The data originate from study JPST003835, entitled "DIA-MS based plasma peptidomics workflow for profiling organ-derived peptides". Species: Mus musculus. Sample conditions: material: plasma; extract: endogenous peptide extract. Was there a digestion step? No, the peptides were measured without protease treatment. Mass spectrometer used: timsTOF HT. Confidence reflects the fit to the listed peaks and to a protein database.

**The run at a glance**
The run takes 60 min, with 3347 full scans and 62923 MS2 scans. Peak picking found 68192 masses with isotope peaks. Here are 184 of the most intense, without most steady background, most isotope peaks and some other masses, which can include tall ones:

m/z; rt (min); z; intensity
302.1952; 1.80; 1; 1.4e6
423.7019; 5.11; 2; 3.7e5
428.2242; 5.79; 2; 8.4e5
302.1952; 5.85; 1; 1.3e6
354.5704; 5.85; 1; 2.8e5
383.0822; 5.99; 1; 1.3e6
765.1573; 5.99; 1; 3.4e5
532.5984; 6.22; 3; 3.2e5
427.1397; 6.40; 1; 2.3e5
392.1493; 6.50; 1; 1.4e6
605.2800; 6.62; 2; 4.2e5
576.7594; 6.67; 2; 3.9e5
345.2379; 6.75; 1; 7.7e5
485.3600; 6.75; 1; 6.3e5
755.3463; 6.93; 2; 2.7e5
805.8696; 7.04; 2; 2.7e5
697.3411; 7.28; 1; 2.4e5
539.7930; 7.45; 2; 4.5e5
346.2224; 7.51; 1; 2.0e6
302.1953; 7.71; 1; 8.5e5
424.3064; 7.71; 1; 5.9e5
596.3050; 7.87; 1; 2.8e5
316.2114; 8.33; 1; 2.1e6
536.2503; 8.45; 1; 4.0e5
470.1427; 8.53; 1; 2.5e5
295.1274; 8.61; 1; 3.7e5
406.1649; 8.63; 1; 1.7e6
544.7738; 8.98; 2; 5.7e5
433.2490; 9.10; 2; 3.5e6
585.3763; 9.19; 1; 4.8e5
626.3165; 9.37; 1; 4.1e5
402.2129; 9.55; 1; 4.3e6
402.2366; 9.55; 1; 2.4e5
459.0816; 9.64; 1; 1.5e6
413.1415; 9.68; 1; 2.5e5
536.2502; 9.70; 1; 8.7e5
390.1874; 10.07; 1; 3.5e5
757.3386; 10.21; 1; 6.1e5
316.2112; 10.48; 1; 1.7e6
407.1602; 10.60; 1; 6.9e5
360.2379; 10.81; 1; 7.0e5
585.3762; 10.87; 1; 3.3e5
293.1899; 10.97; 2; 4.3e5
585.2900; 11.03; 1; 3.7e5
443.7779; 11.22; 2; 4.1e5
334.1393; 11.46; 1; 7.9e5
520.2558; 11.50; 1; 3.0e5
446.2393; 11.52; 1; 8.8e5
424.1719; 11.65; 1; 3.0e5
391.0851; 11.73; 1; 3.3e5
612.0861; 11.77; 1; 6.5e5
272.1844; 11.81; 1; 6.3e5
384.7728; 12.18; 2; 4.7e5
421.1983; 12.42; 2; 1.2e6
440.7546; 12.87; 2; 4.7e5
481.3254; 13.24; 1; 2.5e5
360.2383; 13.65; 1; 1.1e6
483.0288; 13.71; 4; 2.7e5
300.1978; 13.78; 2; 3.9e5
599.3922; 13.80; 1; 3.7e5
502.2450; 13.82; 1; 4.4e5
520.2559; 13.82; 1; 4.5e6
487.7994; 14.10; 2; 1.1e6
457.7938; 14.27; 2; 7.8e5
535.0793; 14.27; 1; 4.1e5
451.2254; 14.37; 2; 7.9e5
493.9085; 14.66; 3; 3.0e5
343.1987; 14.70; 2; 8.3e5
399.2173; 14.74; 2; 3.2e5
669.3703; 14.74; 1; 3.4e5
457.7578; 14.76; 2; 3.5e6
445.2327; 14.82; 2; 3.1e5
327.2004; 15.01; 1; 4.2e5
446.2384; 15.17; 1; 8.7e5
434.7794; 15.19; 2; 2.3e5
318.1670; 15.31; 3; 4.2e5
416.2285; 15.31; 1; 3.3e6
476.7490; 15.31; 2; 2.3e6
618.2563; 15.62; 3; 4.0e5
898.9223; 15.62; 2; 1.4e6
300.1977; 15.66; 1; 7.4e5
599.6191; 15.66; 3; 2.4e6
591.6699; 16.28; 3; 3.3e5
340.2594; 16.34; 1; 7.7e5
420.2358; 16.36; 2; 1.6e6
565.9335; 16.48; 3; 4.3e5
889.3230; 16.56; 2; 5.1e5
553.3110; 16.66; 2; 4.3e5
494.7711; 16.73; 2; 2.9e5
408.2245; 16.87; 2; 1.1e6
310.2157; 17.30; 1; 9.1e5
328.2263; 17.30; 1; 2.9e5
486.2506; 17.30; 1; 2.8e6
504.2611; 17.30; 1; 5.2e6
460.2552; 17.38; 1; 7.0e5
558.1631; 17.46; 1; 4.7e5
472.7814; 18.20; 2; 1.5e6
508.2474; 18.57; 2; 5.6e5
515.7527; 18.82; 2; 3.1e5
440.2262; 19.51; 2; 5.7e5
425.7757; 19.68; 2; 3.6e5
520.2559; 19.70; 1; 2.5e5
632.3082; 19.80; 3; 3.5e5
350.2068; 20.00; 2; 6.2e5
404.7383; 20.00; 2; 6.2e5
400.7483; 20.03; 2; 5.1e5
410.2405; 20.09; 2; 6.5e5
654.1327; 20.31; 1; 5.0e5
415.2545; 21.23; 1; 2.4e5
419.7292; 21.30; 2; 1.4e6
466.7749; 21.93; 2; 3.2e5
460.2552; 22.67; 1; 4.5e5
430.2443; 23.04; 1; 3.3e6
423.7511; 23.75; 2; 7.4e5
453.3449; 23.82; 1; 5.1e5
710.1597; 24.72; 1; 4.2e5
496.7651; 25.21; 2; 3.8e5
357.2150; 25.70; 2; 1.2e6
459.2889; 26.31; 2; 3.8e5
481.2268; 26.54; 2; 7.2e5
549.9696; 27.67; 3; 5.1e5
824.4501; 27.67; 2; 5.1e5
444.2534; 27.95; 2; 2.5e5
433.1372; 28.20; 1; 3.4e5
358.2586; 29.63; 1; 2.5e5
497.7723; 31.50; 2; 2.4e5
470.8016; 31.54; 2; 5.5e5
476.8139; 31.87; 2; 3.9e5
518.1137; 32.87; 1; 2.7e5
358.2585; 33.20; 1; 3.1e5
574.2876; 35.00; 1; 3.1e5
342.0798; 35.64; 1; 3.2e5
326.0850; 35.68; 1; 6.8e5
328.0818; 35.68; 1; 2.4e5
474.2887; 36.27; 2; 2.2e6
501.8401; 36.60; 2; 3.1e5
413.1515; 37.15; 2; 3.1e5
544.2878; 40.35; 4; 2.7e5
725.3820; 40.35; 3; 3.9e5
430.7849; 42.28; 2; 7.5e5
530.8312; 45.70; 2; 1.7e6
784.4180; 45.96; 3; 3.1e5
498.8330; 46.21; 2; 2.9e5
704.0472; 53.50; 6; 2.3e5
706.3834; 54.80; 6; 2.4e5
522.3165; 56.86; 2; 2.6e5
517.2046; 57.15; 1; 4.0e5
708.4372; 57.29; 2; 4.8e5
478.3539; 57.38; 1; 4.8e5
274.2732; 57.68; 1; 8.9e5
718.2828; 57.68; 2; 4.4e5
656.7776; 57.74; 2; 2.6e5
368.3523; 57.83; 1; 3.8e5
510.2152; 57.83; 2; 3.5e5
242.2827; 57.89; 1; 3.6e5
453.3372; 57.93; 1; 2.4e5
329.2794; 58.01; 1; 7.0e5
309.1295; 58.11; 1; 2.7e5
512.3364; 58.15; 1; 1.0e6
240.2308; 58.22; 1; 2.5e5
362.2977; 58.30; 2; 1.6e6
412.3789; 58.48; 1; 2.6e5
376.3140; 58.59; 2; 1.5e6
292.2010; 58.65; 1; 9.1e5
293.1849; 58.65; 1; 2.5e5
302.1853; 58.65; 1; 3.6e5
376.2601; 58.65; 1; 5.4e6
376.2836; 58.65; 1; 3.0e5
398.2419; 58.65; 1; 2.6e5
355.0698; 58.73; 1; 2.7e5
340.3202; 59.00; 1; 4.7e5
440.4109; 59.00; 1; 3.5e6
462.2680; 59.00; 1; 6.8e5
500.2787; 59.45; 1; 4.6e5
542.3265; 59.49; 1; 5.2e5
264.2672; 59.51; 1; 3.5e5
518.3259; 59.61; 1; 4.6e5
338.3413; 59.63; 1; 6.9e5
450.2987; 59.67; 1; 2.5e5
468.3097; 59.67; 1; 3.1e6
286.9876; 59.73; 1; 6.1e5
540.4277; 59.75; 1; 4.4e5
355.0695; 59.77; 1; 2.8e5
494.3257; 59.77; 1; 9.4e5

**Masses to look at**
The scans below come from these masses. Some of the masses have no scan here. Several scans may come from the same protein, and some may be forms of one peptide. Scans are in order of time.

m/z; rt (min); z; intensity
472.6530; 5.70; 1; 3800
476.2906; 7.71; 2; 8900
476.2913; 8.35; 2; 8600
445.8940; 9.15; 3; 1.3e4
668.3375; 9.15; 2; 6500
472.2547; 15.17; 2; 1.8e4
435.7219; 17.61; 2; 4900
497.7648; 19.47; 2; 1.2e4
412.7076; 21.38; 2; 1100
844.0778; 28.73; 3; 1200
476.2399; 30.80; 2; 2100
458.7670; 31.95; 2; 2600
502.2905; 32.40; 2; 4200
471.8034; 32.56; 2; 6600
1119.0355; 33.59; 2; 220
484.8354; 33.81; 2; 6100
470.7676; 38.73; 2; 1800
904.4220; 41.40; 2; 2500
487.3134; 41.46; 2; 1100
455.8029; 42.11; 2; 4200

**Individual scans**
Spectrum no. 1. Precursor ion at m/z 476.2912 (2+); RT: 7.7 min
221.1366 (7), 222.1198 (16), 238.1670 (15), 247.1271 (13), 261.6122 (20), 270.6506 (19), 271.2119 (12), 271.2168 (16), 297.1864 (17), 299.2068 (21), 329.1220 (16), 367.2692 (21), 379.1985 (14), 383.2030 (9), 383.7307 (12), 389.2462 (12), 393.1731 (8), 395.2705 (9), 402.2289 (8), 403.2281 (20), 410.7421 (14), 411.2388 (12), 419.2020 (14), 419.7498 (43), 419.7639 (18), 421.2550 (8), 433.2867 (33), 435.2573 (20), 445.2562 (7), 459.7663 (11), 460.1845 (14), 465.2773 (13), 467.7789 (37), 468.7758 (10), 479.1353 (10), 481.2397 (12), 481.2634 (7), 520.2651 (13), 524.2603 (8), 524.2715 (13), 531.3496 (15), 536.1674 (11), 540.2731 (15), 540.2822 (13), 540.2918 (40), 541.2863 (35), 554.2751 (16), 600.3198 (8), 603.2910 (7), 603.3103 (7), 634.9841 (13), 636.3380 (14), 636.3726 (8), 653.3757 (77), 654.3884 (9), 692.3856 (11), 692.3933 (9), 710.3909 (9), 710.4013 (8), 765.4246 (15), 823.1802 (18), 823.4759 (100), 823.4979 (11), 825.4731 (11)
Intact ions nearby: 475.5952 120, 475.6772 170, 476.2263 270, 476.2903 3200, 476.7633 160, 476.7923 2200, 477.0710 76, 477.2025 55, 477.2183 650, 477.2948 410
Peak annotations:
247.1271 y2
270.6506 y4^2+
271.2119 a3
299.2068 b3
383.7307 y6^2+
402.2289 b7-NH3^2+
403.2281 y3
410.7421 b7^2+
421.2550 internal-GIIH
467.7789 parent-NH3^2+
540.2918 y4
636.3380 y5-NH3
653.3757 y5
823.4759 y7
Top candidate: KGIIHRDL 85%; else KGLIHRDL 15%
The I/L forms fit the peaks equally well.
Source protein: 3-phosphoinositide-dependent protein kinase 1 (Pdpk1, Q9Z2A0) (or a close relative)

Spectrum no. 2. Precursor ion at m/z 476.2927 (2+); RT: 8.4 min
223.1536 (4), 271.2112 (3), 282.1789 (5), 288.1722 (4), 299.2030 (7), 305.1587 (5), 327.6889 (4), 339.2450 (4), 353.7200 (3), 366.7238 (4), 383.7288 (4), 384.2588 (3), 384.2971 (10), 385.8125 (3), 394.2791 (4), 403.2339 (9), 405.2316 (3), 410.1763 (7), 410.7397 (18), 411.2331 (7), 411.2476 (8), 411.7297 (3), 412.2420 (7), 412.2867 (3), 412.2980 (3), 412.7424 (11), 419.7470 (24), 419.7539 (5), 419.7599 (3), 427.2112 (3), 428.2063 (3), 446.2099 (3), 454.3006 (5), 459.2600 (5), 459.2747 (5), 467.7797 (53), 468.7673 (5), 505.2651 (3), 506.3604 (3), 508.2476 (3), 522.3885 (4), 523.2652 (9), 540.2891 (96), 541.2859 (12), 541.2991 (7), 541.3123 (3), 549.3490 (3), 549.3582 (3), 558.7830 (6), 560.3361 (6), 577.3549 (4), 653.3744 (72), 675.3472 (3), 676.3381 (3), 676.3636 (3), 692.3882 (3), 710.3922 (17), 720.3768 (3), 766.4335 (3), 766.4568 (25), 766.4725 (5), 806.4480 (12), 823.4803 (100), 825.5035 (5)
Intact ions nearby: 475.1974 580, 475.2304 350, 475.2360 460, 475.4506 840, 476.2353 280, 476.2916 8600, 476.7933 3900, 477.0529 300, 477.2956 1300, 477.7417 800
The same precursor as scan 1. Recurring here: scan 1's b3, b7^2+, y3, y4, y5, y6^2+ and y7.
Peak annotations:
271.2112 a3
282.1789 b3-NH3
299.2030 b3
383.7288 y6^2+
384.2971 a4
394.2791 b4-H2O
403.2339 y3
410.7397 b7^2+
412.2420 y7^2+
412.2867 b4
467.7797 parent-NH3^2+
523.2652 y4-NH3
540.2891 y4
549.3490 b5
653.3744 y5
766.4568 y6
806.4480 y7-NH3
823.4803 y7
Top candidate: KGIIHRDL 85%; else KGLIHRDL 15%
The I/L forms fit the peaks equally well.
Source protein: 3-phosphoinositide-dependent protein kinase 1 (Pdpk1, Q9Z2A0) (or a close relative)

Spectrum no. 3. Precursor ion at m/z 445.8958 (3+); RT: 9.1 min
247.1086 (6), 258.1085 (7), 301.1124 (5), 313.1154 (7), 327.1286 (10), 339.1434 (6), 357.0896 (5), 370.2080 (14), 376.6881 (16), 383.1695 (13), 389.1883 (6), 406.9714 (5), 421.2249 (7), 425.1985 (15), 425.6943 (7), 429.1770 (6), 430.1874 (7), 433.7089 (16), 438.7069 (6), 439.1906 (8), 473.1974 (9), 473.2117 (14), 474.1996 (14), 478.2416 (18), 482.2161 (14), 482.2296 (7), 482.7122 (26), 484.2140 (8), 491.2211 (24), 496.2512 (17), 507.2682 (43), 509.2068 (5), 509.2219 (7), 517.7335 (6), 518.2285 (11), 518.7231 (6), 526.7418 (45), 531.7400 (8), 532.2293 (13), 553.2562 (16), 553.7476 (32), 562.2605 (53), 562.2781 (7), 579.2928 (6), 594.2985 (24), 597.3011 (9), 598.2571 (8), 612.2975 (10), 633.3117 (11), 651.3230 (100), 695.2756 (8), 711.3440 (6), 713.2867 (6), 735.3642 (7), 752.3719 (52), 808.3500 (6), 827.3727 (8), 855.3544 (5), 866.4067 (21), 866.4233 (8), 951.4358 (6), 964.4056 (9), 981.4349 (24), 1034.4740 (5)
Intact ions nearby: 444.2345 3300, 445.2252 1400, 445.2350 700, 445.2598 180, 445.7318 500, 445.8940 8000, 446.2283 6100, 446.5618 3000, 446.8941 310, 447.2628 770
Peak annotations:
258.1085 internal-AAD
301.1124 internal-ADN
370.2080 y3
376.6881 y7^2+
383.1695 internal-TGSH
425.1985 y8-NH3^2+
433.7089 y8^2+
482.2161 y9-H2O^2+
482.7122 y9-NH3^2+
491.2211 y9^2+
507.2682 y4
517.7335 y10-H2O^2+
518.2285 y10-NH3^2+
526.7418 y10^2+
553.2562 y11-H2O^2+
553.7476 y11-NH3^2+
562.2605 y11^2+
594.2985 y5
633.3117 y6-H2O
651.3230 y6
752.3719 y7
866.4067 y8
964.4056 y9-NH3
981.4349 y9
1034.4740 y10-H2O
Top candidate: LVAADNTGSHTLH 99%
Source protein: RELT-like protein 1 (Rell1, Q8K2J7)

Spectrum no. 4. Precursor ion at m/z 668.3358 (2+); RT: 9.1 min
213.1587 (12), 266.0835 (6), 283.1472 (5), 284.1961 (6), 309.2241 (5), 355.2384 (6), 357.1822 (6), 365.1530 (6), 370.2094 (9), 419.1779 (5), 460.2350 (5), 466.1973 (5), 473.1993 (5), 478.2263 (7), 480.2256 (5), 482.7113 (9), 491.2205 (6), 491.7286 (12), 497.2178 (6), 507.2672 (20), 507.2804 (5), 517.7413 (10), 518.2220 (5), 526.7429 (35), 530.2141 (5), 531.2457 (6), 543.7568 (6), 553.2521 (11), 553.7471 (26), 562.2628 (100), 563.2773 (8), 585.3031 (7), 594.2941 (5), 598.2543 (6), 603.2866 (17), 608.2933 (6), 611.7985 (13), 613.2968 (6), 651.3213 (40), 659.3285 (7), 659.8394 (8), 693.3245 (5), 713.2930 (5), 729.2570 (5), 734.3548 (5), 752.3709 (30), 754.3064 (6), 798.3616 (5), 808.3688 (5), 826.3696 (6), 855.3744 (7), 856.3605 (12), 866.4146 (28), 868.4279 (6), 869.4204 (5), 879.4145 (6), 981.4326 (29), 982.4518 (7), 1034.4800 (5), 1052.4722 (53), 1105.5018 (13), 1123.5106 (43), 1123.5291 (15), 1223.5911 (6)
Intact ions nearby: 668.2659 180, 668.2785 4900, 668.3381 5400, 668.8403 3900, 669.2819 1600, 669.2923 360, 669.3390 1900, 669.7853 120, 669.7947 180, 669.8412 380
The same neutral mass as scan 3, at another charge and at about the same time. Shared peaks include scan 3's y5, y6, y7, y8, y9, y9^2+, y10^2+ and y11^2+.
Peak annotations:
213.1587 b2
284.1961 b3
355.2384 b4
370.2094 y3
482.7113 y9-NH3^2+
491.2205 y9^2+
507.2672 y4
517.7413 y10-H2O^2+
518.2220 y10-NH3^2+
526.7429 y10^2+
553.2521 y11-H2O^2+
553.7471 y11-NH3^2+
562.2628 y11^2+
594.2941 y5
603.2866 y12-NH3^2+
611.7985 y12^2+
651.3213 y6
659.3285 parent-H2O^2+
734.3548 y7-H2O
752.3709 y7
866.4146 y8
981.4326 y9
1034.4800 y10-H2O
1052.4722 y10
1105.5018 y11-H2O
1123.5106 y11
Top candidate: LVAADNTGSHTLH 99%
Source protein: RELT-like protein 1 (Rell1, Q8K2J7)

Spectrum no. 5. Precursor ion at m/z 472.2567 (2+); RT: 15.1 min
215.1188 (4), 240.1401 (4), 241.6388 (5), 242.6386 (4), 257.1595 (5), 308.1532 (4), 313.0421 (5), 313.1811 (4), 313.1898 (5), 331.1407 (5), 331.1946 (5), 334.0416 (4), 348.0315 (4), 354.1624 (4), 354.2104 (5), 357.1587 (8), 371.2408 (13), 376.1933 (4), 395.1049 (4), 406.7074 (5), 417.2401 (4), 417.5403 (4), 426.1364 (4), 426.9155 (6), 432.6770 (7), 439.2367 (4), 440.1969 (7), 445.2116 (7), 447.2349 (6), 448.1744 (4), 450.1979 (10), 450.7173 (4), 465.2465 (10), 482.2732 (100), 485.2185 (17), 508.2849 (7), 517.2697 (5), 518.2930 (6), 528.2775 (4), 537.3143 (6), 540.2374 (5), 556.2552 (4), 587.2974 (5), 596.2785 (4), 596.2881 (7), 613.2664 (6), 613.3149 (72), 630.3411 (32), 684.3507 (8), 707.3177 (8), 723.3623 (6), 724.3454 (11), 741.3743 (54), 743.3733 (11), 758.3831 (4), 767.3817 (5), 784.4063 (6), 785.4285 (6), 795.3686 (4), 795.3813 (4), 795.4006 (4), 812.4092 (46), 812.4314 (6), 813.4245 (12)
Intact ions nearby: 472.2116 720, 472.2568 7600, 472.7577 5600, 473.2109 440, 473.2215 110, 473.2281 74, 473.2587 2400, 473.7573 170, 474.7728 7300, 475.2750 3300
Peak annotations:
241.6388 b5^2+
257.1595 b3
331.1407 internal-MQA
331.1946 y3
354.2104 b4
357.1587 internal-PQM
406.7074 b8^2+
445.2116 y4-NH3
465.2465 b5-NH3
482.2732 b5
485.2185 internal-PQMQ
556.2552 internal-PQMQA
596.2881 b6-NH3
613.3149 b6
723.3623 b7-H2O
724.3454 b7-NH3
741.3743 b7
758.3831 y7
784.4063 a8
795.3813 b8-NH3
812.4092 b8
Top candidate: KGAPQMQAL 99%
Source protein: Sodium-dependent glucose transporter 1A (Mfsd4b1, Q8VCV9)

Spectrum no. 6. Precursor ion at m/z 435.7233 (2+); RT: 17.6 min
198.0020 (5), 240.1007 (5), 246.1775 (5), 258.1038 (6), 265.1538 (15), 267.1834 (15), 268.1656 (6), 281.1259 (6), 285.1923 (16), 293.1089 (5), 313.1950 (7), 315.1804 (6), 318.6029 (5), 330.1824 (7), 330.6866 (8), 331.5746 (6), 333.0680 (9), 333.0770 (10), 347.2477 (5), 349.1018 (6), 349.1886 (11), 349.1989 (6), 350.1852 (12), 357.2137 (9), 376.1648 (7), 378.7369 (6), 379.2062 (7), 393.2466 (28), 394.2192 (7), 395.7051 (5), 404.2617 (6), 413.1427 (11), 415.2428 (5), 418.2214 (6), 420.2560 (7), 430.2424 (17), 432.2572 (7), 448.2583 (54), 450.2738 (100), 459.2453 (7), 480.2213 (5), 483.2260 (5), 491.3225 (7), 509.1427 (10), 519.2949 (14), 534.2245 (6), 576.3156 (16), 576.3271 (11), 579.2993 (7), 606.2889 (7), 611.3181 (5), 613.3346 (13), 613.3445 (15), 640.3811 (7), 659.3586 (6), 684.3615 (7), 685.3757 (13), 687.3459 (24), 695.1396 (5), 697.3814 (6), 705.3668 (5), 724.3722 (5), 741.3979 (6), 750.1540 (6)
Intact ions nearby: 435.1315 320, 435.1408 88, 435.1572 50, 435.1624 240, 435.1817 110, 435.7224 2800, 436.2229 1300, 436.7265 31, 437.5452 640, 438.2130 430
Peak annotations:
240.1007 b3-H2O
258.1038 b3
265.1538 y2
285.1923 internal-GKV
349.1886 internal-YGK
393.2466 y3
432.2572 y4-H2O
448.2583 internal-YGKV
450.2738 y4
606.2889 b6
613.3346 y5
684.3615 y6
687.3459 b7-H2O
705.3668 b7
724.3722 y7-NH3
741.3979 y7
Top candidate: EGAYGKVF 99%
Source protein: Cyclin-dependent kinase 6 (Cdk6, Q64261)

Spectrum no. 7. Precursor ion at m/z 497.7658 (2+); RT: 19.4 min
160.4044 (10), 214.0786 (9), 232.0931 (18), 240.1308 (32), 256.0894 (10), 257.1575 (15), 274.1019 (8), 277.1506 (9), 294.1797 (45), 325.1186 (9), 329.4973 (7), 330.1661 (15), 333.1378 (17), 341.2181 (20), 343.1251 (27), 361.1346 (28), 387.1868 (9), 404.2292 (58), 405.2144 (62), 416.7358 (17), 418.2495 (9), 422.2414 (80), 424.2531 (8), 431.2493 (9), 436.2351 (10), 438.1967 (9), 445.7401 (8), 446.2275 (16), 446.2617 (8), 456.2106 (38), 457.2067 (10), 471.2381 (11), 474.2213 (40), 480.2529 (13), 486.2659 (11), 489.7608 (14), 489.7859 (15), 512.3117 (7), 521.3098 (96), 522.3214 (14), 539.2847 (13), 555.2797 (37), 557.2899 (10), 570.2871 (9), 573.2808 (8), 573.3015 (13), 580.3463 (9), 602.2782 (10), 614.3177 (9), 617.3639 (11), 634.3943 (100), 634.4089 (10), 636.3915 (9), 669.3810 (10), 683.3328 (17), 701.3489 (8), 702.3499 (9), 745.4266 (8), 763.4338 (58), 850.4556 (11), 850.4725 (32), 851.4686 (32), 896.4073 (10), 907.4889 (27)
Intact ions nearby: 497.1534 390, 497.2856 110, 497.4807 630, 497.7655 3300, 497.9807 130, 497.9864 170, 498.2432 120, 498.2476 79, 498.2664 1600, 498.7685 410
Peak annotations:
232.0931 b3
274.1019 internal-GSE
294.1797 y2
330.1661 internal-SEL
341.2181 internal-LVQ
343.1251 b4-H2O
361.1346 b4
387.1868 internal-GSEL
404.2292 y3-H2O
405.2144 y3-NH3
416.7358 y7-H2O^2+
422.2414 y3
445.7401 y8-NH3^2+
446.2275 a5
456.2106 b5-H2O
474.2213 b5
521.3098 y4
555.2797 b6-H2O
617.3639 y5-NH3
634.3943 y5
683.3328 b7-H2O
701.3489 b7
745.4266 y6-H2O
763.4338 y6
850.4725 y7
851.4686 y7 isotope
907.4889 y8
Top candidate: SGSELVQKF 99%
Source protein: 26S proteasome regulatory subunit 8 (Psmc5, P62196)

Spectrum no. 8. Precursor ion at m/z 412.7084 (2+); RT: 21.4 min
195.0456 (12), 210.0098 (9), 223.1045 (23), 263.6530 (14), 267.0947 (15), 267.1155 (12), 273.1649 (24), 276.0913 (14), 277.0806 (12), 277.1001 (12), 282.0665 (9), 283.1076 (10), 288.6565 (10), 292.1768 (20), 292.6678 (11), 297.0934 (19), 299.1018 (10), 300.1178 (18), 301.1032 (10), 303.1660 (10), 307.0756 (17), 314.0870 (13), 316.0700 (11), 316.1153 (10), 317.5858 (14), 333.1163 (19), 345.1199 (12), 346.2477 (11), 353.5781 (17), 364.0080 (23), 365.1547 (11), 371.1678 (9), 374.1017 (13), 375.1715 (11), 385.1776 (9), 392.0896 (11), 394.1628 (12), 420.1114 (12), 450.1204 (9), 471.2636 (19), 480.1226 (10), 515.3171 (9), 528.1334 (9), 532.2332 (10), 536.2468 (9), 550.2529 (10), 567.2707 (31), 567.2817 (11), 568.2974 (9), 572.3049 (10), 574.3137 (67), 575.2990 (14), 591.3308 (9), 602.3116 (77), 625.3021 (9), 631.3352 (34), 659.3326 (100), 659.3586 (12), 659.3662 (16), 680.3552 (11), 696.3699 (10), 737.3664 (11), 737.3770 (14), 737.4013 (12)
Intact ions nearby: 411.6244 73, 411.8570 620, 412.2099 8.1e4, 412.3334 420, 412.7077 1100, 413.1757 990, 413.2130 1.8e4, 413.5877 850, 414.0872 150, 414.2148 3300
Peak annotations:
223.1045 y2
471.2636 b5
550.2529 y5-NH3
567.2707 y5
574.3137 a6
602.3116 b6
631.3352 a7
659.3326 b7
680.3552 y6
737.3770 y7
Top candidate: SGIRGMGF 99%
Source protein: Stalled ribosome sensor GCN1 (Gcn1, E9PVA8)

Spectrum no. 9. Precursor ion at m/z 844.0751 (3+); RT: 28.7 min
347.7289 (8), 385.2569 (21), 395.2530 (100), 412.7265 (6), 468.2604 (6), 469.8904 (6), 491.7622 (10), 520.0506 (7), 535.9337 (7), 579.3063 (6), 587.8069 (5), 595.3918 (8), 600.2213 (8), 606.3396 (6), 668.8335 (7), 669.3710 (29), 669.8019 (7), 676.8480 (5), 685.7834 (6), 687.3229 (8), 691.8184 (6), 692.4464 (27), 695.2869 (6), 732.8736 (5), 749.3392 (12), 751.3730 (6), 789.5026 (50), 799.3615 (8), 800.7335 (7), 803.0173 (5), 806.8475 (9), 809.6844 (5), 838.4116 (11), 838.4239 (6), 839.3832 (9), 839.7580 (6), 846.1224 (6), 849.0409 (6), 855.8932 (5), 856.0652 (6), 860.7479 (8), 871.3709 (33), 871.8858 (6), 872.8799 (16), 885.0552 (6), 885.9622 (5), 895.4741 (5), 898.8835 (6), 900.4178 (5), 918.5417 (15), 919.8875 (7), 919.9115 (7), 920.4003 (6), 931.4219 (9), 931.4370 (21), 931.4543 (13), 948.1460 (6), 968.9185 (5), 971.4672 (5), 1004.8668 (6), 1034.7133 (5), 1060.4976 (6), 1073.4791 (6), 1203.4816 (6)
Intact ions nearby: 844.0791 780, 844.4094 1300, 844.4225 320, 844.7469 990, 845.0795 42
Peak annotations:
385.2569 y3
395.2530 y7^2+
595.3918 y5
669.3710 b6
691.8184 b14^2+
692.4464 y6
749.3392 b15^2+
789.5026 y7
806.8475 b16^2+
838.4116 parent-NH3^3+
871.3709 b17^2+
918.5417 y8
919.8875 b18^2+
931.4370 y18^2+
1073.4791 b21^2+
Top candidate: IVRGDQPGASGDNDDDEPPPLPRL 90%
Source protein: Membrane-associated progesterone receptor component 1 (Pgrmc1, O55022)

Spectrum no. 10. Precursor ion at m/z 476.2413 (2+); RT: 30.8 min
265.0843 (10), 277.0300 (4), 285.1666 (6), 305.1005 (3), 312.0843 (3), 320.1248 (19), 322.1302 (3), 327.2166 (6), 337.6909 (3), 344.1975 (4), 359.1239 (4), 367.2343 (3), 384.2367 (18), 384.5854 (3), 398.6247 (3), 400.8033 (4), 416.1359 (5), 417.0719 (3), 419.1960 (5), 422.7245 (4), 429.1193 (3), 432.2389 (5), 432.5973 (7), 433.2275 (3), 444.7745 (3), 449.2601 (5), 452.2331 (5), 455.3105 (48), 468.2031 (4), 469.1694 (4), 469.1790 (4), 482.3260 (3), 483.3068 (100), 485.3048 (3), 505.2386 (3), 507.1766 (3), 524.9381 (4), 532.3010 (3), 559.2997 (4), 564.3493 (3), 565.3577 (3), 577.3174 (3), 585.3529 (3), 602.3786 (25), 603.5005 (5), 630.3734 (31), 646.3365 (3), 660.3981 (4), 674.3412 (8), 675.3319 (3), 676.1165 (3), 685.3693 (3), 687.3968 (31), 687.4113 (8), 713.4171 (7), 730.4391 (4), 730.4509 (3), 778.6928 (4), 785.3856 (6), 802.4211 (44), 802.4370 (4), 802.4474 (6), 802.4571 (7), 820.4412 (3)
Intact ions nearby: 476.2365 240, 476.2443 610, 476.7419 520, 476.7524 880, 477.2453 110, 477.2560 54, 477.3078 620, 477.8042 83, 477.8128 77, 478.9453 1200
Peak annotations:
265.0843 y2
320.1248 internal-FGD
327.2166 b3
344.1975 b7^2+
384.2367 b4
419.1960 internal-VFGD
455.3105 a5
469.1790 y4
483.3068 b5
602.3786 a6
630.3734 b6
687.3968 b7
785.3856 b8-NH3
802.4211 b8
Top candidate: RGIGVFGDM 99%
Source protein: Methionine--tRNA ligase, cytoplasmic (Mars1, Q68FL6)

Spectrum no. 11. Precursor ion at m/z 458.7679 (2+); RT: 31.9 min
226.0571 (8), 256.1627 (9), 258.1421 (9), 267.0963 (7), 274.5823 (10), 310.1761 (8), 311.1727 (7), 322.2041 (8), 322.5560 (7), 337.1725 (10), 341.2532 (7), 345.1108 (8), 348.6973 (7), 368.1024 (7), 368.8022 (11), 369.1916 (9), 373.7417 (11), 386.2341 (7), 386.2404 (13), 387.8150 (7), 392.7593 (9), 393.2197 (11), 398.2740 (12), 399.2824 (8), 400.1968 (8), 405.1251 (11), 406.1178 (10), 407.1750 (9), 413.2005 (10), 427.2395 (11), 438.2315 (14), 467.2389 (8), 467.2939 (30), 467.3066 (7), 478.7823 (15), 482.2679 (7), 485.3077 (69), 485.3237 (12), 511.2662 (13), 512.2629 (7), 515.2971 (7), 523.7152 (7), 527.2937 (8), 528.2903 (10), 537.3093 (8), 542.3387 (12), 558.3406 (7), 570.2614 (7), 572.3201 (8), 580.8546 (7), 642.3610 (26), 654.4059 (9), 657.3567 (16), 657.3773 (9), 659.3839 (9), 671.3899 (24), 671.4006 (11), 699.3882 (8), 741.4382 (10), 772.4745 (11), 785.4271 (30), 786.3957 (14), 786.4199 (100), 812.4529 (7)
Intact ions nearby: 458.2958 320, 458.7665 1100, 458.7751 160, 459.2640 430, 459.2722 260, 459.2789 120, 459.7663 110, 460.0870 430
Peak annotations:
258.1421 b3
341.2532 internal-IKV
386.2404 b4
393.2197 b7^2+
398.2740 internal-GIKV
400.1968 internal-VWN
467.2939 b5-H2O
485.3077 b5
528.2903 internal-KVWN
642.3610 y5-NH3
659.3839 y5
671.3899 b6
772.4745 y6
785.4271 b7
812.4529 y7-NH3
Top candidate: SGIKVWNL 99%
Source protein: Transducin-like enhancer protein 6 (Tle6, Q9WVB3)

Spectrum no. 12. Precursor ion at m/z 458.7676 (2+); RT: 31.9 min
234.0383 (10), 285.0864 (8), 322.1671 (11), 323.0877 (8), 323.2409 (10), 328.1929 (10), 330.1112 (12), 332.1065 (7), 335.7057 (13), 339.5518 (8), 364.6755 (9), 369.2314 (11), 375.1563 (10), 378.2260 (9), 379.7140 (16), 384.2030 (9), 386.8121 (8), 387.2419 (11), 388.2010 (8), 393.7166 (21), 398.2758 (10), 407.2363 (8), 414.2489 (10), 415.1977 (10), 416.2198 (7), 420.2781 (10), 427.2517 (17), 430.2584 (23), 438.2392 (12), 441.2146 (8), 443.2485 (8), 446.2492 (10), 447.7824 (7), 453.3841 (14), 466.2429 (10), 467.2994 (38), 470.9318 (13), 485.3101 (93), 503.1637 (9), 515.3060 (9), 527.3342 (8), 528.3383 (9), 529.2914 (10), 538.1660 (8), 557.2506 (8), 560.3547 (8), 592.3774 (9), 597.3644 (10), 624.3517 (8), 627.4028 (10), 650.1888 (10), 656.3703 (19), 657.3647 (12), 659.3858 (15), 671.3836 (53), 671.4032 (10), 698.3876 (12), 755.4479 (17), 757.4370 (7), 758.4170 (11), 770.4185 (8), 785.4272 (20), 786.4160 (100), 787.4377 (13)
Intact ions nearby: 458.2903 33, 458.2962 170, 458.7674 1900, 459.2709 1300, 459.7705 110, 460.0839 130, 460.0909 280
Same precursor as scan 11 and at about the same time. The peaks in common include scan 11's b5, b6, b7 and y5.
Peak annotations:
378.2260 y6-NH3^2+
398.2758 internal-GIKV
414.2489 internal-KVW
415.1977 y3-NH3
467.2994 b5-H2O
485.3101 b5
527.3342 internal-IKVW
659.3858 y5
671.3836 b6
755.4479 y6-NH3
757.4370 a7
785.4272 b7
Top candidate: SGIKVWNL 95%
Source protein: Transducin-like enhancer protein 6 (Tle6, Q9WVB3)

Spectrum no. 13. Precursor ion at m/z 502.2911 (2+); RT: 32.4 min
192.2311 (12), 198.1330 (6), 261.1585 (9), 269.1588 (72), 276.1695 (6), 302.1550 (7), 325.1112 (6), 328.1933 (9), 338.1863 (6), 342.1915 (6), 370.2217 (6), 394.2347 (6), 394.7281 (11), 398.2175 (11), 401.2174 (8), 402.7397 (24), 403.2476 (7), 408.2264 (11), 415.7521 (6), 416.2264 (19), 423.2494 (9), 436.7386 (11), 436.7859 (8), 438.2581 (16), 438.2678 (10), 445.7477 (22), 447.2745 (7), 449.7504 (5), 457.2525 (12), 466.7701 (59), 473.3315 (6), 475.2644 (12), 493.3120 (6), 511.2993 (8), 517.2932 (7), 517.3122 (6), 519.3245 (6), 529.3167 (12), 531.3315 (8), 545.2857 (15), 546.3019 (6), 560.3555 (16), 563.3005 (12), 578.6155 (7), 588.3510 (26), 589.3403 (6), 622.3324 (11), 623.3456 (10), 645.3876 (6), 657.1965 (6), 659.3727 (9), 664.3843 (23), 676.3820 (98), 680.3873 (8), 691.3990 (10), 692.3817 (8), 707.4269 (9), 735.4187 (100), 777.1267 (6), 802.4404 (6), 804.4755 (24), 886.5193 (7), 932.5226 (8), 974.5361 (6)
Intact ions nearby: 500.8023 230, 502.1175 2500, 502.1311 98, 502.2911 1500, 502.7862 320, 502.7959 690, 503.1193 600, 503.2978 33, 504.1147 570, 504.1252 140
Peak annotations:
261.1585 internal-FL
269.1588 y2
276.1695 internal-KF
328.1933 b4
394.2347 y6-NH3^2+
398.2175 y3-H2O
402.7397 y6^2+
408.2264 internal-FLF
416.2264 y3
436.7386 b8^2+
438.2581 y7^2+
457.2525 b5-H2O
466.7701 y8^2+
475.2644 b5
511.2993 y4-H2O
529.3167 y4
545.2857 internal-FLFH
560.3555 a6
588.3510 b6
676.3820 y5
735.4187 b7
804.4755 y6
932.5226 y8
Top candidate: AGAKFLFHL 99%
Source protein: Signal transducer and activator of transcription 2 (Stat2, Q9WVL2)

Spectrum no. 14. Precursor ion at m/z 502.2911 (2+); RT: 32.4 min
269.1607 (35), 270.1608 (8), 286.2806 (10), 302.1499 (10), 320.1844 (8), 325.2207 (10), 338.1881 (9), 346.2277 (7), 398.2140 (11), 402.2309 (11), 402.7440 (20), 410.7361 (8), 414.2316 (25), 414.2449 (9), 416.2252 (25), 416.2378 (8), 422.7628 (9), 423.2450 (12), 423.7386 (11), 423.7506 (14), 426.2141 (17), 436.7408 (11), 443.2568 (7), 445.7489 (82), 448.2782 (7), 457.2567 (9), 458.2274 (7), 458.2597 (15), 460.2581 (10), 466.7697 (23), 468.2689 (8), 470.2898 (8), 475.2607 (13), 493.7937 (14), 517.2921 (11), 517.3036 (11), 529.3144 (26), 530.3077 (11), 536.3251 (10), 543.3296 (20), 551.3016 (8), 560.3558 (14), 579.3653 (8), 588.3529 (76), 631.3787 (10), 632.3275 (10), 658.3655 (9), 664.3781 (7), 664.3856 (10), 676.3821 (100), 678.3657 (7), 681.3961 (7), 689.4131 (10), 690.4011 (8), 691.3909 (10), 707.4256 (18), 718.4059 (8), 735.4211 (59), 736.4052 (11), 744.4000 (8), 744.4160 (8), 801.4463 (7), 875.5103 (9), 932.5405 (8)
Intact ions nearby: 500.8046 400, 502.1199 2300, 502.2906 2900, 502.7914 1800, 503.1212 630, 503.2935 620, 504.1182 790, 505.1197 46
Same precursor as scan 13 and at about the same time. Recurring here: that scan's b8^2+, y2, y3, y4, y5, y6^2+, y8 and y8^2+.
Peak annotations:
269.1607 y2
402.7440 y6^2+
416.2252 y3
436.7408 b8^2+
457.2567 b5-H2O
458.2597 y8-NH3^2+
466.7697 y8^2+
475.2607 b5
529.3144 y4
536.3251 internal-KFLF
560.3558 a6
588.3529 b6
676.3821 y5
707.4256 a7
718.4059 b7-NH3
735.4211 b7
875.5103 y7
932.5405 y8
Top candidate: AGAKFLFHL 99%
Source protein: Signal transducer and activator of transcription 2 (Stat2, Q9WVL2)

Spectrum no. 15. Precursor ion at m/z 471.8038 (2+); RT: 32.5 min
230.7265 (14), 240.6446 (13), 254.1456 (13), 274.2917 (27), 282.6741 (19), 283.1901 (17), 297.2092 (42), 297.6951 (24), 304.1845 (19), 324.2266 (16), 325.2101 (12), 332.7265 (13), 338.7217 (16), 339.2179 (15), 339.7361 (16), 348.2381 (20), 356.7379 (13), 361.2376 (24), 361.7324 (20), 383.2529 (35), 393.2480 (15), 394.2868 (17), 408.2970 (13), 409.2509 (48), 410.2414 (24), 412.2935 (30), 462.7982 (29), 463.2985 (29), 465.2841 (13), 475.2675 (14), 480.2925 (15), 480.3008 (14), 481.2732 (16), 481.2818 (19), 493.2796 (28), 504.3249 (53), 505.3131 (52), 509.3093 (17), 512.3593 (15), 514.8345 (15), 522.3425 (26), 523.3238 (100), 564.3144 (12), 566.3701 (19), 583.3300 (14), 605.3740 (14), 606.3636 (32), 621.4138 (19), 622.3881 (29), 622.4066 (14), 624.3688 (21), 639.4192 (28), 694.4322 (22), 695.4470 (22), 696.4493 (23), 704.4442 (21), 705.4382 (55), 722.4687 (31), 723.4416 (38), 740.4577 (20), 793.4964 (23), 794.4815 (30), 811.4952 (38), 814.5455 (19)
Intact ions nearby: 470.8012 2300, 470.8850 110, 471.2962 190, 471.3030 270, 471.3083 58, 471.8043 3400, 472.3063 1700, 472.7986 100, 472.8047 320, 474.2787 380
Peak annotations:
304.1845 y3
361.7324 b7-H2O^2+
409.2509 b4-H2O
410.2414 b4-NH3
462.7982 parent-H2O^2+
463.2985 parent-NH3^2+
522.3425 b5-H2O
523.3238 b5-NH3
621.4138 b6-H2O
622.3881 b6-NH3
639.4192 b6
722.4687 b7-H2O
723.4416 b7-NH3
740.4577 b7
793.4964 b8-H2O
794.4815 b8-NH3
811.4952 b8
814.5455 y8
Top candidate: QGLKLVTAL 95%
Source protein: Thymidylate kinase (Dtymk, P97930)

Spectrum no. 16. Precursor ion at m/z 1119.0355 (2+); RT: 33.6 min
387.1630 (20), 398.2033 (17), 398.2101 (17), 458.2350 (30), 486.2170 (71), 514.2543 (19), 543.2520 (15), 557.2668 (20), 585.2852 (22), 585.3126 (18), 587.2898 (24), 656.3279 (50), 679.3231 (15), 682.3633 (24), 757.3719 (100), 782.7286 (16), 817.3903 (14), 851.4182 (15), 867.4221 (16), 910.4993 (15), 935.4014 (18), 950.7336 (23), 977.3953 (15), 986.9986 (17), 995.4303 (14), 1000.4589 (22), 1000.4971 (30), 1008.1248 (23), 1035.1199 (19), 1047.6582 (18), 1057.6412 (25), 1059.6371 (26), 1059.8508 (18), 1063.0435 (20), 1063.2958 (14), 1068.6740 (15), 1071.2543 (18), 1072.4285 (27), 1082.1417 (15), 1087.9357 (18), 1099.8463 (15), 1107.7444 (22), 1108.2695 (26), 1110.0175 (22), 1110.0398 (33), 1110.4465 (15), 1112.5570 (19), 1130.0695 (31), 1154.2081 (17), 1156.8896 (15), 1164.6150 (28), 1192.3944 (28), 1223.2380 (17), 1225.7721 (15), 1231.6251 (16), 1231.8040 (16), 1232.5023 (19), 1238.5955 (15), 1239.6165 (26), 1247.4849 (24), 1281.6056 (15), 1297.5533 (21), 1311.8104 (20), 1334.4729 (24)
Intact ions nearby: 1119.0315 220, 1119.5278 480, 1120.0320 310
Peak annotations:
398.2033 y3
486.2170 b5
585.2852 b6
656.3279 b7
682.3633 y7
757.3719 b8
867.4221 b10-H2O
1000.4589 b11
1110.0175 parent-H2O^2+
Top candidate: AAEDVVATGADPSELEGGGLLHE 90%
Source protein: Membrane-associated progesterone receptor component 1 (Pgrmc1, O55022)

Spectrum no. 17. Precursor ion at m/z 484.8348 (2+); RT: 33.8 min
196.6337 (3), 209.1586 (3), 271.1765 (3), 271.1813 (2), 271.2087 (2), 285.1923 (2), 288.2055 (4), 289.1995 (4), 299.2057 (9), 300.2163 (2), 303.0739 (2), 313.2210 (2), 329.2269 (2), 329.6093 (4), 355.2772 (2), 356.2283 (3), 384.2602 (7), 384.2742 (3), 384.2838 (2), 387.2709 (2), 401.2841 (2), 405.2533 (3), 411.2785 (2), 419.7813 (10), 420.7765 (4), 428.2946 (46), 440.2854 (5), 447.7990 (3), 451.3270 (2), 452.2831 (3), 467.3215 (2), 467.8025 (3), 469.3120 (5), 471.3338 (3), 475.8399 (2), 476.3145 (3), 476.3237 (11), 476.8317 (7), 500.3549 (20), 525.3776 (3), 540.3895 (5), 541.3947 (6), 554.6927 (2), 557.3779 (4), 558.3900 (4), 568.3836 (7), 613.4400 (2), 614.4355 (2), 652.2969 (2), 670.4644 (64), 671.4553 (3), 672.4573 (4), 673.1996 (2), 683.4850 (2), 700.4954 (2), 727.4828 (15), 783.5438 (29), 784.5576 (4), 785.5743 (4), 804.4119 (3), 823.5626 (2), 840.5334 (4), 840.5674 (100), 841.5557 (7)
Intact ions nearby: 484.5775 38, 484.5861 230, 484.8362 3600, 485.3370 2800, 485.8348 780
Peak annotations:
271.1765 y2-NH3
271.2087 a3
288.2055 y2
299.2057 b3
356.2283 b4
384.2602 y3-NH3
401.2841 y3
452.2831 b5-NH3
469.3120 b5
476.3237 parent-NH3^2+
500.3549 y4
540.3895 a6
568.3836 b6
613.4400 y5
670.4644 y6
783.5438 y7
840.5674 y8
Top candidate: KGLGLVIRL 99%
Source protein: Stalled ribosome sensor GCN1 (Gcn1, E9PVA8)

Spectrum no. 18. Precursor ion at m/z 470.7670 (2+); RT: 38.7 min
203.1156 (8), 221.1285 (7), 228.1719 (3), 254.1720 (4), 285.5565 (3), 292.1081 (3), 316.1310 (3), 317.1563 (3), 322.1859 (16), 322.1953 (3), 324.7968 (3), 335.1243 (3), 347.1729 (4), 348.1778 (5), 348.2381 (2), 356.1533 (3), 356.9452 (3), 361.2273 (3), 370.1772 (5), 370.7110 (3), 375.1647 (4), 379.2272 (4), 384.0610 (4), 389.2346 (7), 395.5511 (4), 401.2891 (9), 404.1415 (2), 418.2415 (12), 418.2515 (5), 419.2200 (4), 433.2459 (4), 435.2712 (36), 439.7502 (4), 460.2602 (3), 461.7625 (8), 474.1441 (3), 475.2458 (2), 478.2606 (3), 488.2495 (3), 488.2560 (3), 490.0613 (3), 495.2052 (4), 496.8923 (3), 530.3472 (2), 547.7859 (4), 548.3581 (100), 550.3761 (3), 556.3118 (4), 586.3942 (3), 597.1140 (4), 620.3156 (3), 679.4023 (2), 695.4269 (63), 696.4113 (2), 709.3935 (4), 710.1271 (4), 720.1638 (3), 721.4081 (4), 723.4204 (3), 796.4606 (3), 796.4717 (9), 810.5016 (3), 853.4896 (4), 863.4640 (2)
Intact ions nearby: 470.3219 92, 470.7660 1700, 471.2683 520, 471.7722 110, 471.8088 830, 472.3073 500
Peak annotations:
322.1859 y2
375.1647 b4-H2O
379.2272 b7-H2O^2+
418.2415 y3-NH3
435.2712 y3
461.7625 parent-H2O^2+
488.2495 b5-H2O
530.3472 y4-H2O
548.3581 y4
695.4269 y5
796.4717 y6
853.4896 y7
Top candidate: SGTFLLRF 99%
Source protein: Signal transducer and activator of transcription 2 (Stat2, Q9WVL2)

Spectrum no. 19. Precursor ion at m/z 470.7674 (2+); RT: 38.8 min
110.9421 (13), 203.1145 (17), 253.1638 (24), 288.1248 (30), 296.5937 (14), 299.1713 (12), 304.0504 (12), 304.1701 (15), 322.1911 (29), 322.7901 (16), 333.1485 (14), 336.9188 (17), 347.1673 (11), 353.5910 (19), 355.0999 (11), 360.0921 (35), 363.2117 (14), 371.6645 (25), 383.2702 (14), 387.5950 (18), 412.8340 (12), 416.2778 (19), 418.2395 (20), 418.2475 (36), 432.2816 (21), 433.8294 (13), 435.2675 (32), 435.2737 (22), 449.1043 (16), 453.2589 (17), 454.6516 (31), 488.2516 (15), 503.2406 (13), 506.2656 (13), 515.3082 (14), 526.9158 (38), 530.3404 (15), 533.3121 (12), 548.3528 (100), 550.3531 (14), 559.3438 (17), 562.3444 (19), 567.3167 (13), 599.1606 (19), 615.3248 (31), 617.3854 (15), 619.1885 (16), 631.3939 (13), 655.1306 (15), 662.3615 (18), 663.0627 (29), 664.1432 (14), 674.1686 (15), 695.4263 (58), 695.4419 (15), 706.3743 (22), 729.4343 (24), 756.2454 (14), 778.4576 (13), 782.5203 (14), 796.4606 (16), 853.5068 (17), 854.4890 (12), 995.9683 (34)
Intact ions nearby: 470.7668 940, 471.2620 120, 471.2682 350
The same precursor as scan 18 and at about the same time. Shared peaks include scan 18's y2, y3, y4, y5, y6 and y7.
Peak annotations:
322.1911 y2
418.2475 y3-NH3
435.2737 y3
488.2516 b5-H2O
506.2656 b5
548.3528 y4
695.4263 y5
778.4576 y6-H2O
796.4606 y6
853.5068 y7
Top candidate: SGTFLLRF 99%
Source protein: Signal transducer and activator of transcription 2 (Stat2, Q9WVL2)

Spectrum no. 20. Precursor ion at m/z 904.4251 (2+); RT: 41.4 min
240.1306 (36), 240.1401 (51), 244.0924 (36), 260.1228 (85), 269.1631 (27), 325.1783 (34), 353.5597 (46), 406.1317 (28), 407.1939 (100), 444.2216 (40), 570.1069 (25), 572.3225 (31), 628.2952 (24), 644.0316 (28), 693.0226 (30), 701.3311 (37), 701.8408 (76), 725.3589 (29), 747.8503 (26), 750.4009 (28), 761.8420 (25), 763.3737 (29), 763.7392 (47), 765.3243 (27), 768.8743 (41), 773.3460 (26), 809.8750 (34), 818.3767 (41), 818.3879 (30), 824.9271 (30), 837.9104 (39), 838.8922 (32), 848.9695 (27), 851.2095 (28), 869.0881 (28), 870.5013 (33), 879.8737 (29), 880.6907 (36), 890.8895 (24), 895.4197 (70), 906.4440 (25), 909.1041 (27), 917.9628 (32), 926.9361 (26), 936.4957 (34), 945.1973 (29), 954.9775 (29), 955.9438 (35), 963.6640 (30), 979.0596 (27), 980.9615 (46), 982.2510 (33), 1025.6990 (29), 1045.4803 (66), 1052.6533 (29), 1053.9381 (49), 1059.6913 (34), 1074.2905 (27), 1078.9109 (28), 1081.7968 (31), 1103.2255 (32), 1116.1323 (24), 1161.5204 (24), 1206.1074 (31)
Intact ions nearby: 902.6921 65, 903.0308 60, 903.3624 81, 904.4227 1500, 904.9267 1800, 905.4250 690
Peak annotations:
240.1306 b2-H2O
260.1228 y3
407.1939 y4
444.2216 b3
701.3311 b11^2+
809.8750 b13-NH3^2+
818.3767 b13^2+
895.4197 parent-H2O^2+
1045.4803 b8
Top candidate: EKWEETELDQLFSGP 90%
Source protein: Tyrosine-protein kinase Mer (Mertk, Q60805)

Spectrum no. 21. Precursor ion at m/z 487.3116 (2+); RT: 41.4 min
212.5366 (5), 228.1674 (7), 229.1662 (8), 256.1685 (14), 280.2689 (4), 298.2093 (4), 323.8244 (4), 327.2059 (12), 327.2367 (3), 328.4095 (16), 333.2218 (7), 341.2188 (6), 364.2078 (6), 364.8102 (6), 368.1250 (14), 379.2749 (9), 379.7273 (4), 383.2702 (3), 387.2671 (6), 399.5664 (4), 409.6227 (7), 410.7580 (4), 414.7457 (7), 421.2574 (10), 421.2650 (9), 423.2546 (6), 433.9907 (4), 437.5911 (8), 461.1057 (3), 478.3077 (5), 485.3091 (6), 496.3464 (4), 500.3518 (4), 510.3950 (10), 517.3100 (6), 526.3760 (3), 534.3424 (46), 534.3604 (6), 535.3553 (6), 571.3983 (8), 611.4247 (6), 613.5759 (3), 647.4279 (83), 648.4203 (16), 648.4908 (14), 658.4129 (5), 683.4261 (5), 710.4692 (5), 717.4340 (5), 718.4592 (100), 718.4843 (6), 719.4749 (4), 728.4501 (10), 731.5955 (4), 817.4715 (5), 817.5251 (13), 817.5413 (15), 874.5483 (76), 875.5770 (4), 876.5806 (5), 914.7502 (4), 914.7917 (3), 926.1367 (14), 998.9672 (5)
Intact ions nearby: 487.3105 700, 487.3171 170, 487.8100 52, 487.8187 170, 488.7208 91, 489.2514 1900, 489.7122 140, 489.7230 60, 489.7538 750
Peak annotations:
228.1674 a3
256.1685 b3
327.2059 b4
341.2188 internal-GVAI
421.2574 y3
478.3077 parent-H2O^2+
517.3100 y4-NH3
534.3424 y4
535.3553 b6-H2O
647.4279 y5
718.4592 y6
817.5251 y7
874.5483 y8
Top candidate: VGVAILVRF 99%
Source protein: Cytoglobin (Cygb, Q9CX80)

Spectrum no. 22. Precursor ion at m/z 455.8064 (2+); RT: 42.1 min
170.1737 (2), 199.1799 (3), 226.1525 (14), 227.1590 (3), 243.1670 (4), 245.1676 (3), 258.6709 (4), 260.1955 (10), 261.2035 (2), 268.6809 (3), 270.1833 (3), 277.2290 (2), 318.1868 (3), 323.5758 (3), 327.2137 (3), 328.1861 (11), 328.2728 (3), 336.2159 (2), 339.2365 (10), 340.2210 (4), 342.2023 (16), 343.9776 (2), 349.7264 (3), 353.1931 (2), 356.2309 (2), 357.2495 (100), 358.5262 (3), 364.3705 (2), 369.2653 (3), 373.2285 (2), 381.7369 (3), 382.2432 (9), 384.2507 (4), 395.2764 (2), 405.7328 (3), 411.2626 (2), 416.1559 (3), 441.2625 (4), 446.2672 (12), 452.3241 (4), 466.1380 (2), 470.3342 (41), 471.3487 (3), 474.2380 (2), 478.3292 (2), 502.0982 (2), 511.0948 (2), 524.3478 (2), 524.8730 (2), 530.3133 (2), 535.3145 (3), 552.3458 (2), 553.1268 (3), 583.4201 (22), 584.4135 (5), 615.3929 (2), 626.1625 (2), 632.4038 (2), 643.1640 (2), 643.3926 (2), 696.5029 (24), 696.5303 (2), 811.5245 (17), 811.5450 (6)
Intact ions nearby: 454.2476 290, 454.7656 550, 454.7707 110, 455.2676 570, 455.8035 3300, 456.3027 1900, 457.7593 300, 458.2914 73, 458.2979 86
Peak annotations:
226.1525 internal-PK
227.1590 y4-NH3^2+
243.1670 y2-NH3
260.1955 y2
328.1861 b3
339.2365 y3-H2O
340.2210 y3-NH3
342.2023 internal-DLL
357.2495 y3
381.7369 b7-NH3^2+
441.2625 b4
452.3241 y4-H2O
470.3342 y4
583.4201 y5
696.5029 y6
811.5245 y7
Top candidate: VDLLLPKL 90%
Source protein: Signal transducer and activator of transcription 2 (Stat2, Q9WVL2)

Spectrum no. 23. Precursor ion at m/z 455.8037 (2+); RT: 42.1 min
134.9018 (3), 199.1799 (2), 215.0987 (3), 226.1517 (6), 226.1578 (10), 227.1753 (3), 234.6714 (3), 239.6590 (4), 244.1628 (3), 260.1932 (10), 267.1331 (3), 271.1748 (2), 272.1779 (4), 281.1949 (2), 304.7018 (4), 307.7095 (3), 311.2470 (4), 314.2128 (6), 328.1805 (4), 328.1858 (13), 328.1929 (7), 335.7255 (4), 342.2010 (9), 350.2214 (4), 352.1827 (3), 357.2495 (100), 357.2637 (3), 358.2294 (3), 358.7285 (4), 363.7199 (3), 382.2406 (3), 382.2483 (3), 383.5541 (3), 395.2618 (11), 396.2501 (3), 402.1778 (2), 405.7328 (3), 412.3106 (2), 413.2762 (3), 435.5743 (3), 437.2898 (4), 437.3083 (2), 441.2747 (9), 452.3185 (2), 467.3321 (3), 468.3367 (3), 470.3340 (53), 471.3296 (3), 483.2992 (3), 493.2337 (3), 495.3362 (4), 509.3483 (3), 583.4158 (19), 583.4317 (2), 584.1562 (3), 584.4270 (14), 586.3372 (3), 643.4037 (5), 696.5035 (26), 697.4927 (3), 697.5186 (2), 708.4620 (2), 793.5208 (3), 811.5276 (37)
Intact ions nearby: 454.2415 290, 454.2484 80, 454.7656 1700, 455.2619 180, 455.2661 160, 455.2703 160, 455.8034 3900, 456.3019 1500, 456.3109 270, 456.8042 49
Same precursor as scan 22 and at about the same time. Shared peaks include that scan's b3, y2, y3, y4, y5, y6 and y7.
Peak annotations:
199.1799 internal-LL-CO
215.0987 b2
227.1753 internal-LL
260.1932 y2
328.1858 b3
342.2010 internal-DLL
357.2495 y3
413.2762 a4
437.3083 internal-LLLP
441.2747 b4
470.3340 y4
583.4158 y5
696.5035 y6
793.5208 y7-H2O
811.5276 y7
Top candidate: VDLLLPKL 99%
Source protein: Signal transducer and activator of transcription 2 (Stat2, Q9WVL2)

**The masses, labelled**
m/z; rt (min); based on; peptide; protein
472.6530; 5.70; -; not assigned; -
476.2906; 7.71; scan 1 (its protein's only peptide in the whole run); KGIIHRDL; Pdpk1 (or a close relative) (rests on one peptide)
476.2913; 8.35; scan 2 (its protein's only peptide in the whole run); KGIIHRDL; Pdpk1 (or a close relative) (rests on one peptide)
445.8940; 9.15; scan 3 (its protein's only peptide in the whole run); LVAADNTGSHTLH; Rell1 (rests on one peptide)
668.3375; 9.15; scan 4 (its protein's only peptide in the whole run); LVAADNTGSHTLH; Rell1 (rests on one peptide)
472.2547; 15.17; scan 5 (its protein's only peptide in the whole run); KGAPQMQAL; Mfsd4b1 (rests on one peptide)
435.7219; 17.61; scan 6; EGAYGKVF; Cdk6
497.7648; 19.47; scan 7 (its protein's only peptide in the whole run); SGSELVQKF; Psmc5 (rests on one peptide)
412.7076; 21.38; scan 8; SGIRGMGF; Gcn1
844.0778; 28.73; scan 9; IVRGDQPGASGDNDDDEPPPLPRL; Pgrmc1
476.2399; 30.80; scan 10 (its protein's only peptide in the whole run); RGIGVFGDM; Mars1 (rests on one peptide)
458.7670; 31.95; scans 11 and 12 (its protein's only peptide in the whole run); SGIKVWNL; Tle6 (rests on one peptide)
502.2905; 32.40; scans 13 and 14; AGAKFLFHL; Stat2
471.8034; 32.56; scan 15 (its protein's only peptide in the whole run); QGLKLVTAL; Dtymk (rests on one peptide)
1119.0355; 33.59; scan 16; AAEDVVATGADPSELEGGGLLHE; Pgrmc1
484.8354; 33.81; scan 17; KGLGLVIRL; Gcn1
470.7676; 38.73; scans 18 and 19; SGTFLLRF; Stat2
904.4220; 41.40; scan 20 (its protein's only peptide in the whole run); EKWEETELDQLFSGP; Mertk (rests on one peptide)
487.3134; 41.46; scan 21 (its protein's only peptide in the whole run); VGVAILVRF; Cygb (rests on one peptide)
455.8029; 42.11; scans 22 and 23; VDLLLPKL; Stat2

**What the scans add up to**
- Scans 8 and 17: 2 peptides of Stalled ribosome sensor GCN1 (Gcn1, E9PVA8). These scans cover residues 2285-2293 and 2527-2534 of its 2671 residues.
- Scans 9 and 16: 2 peptides of Membrane-associated progesterone receptor component 1 (Pgrmc1, O55022). These scans cover residues 2-24 and 45-68 of its 195 residues.
- Scans 13, 14, 18, 19, 22 and 23: 3 peptides of Signal transducer and activator of transcription 2 (Stat2, Q9WVL2). These scans cover residues 227-234, 265-273 and 594-601 of its 923 residues.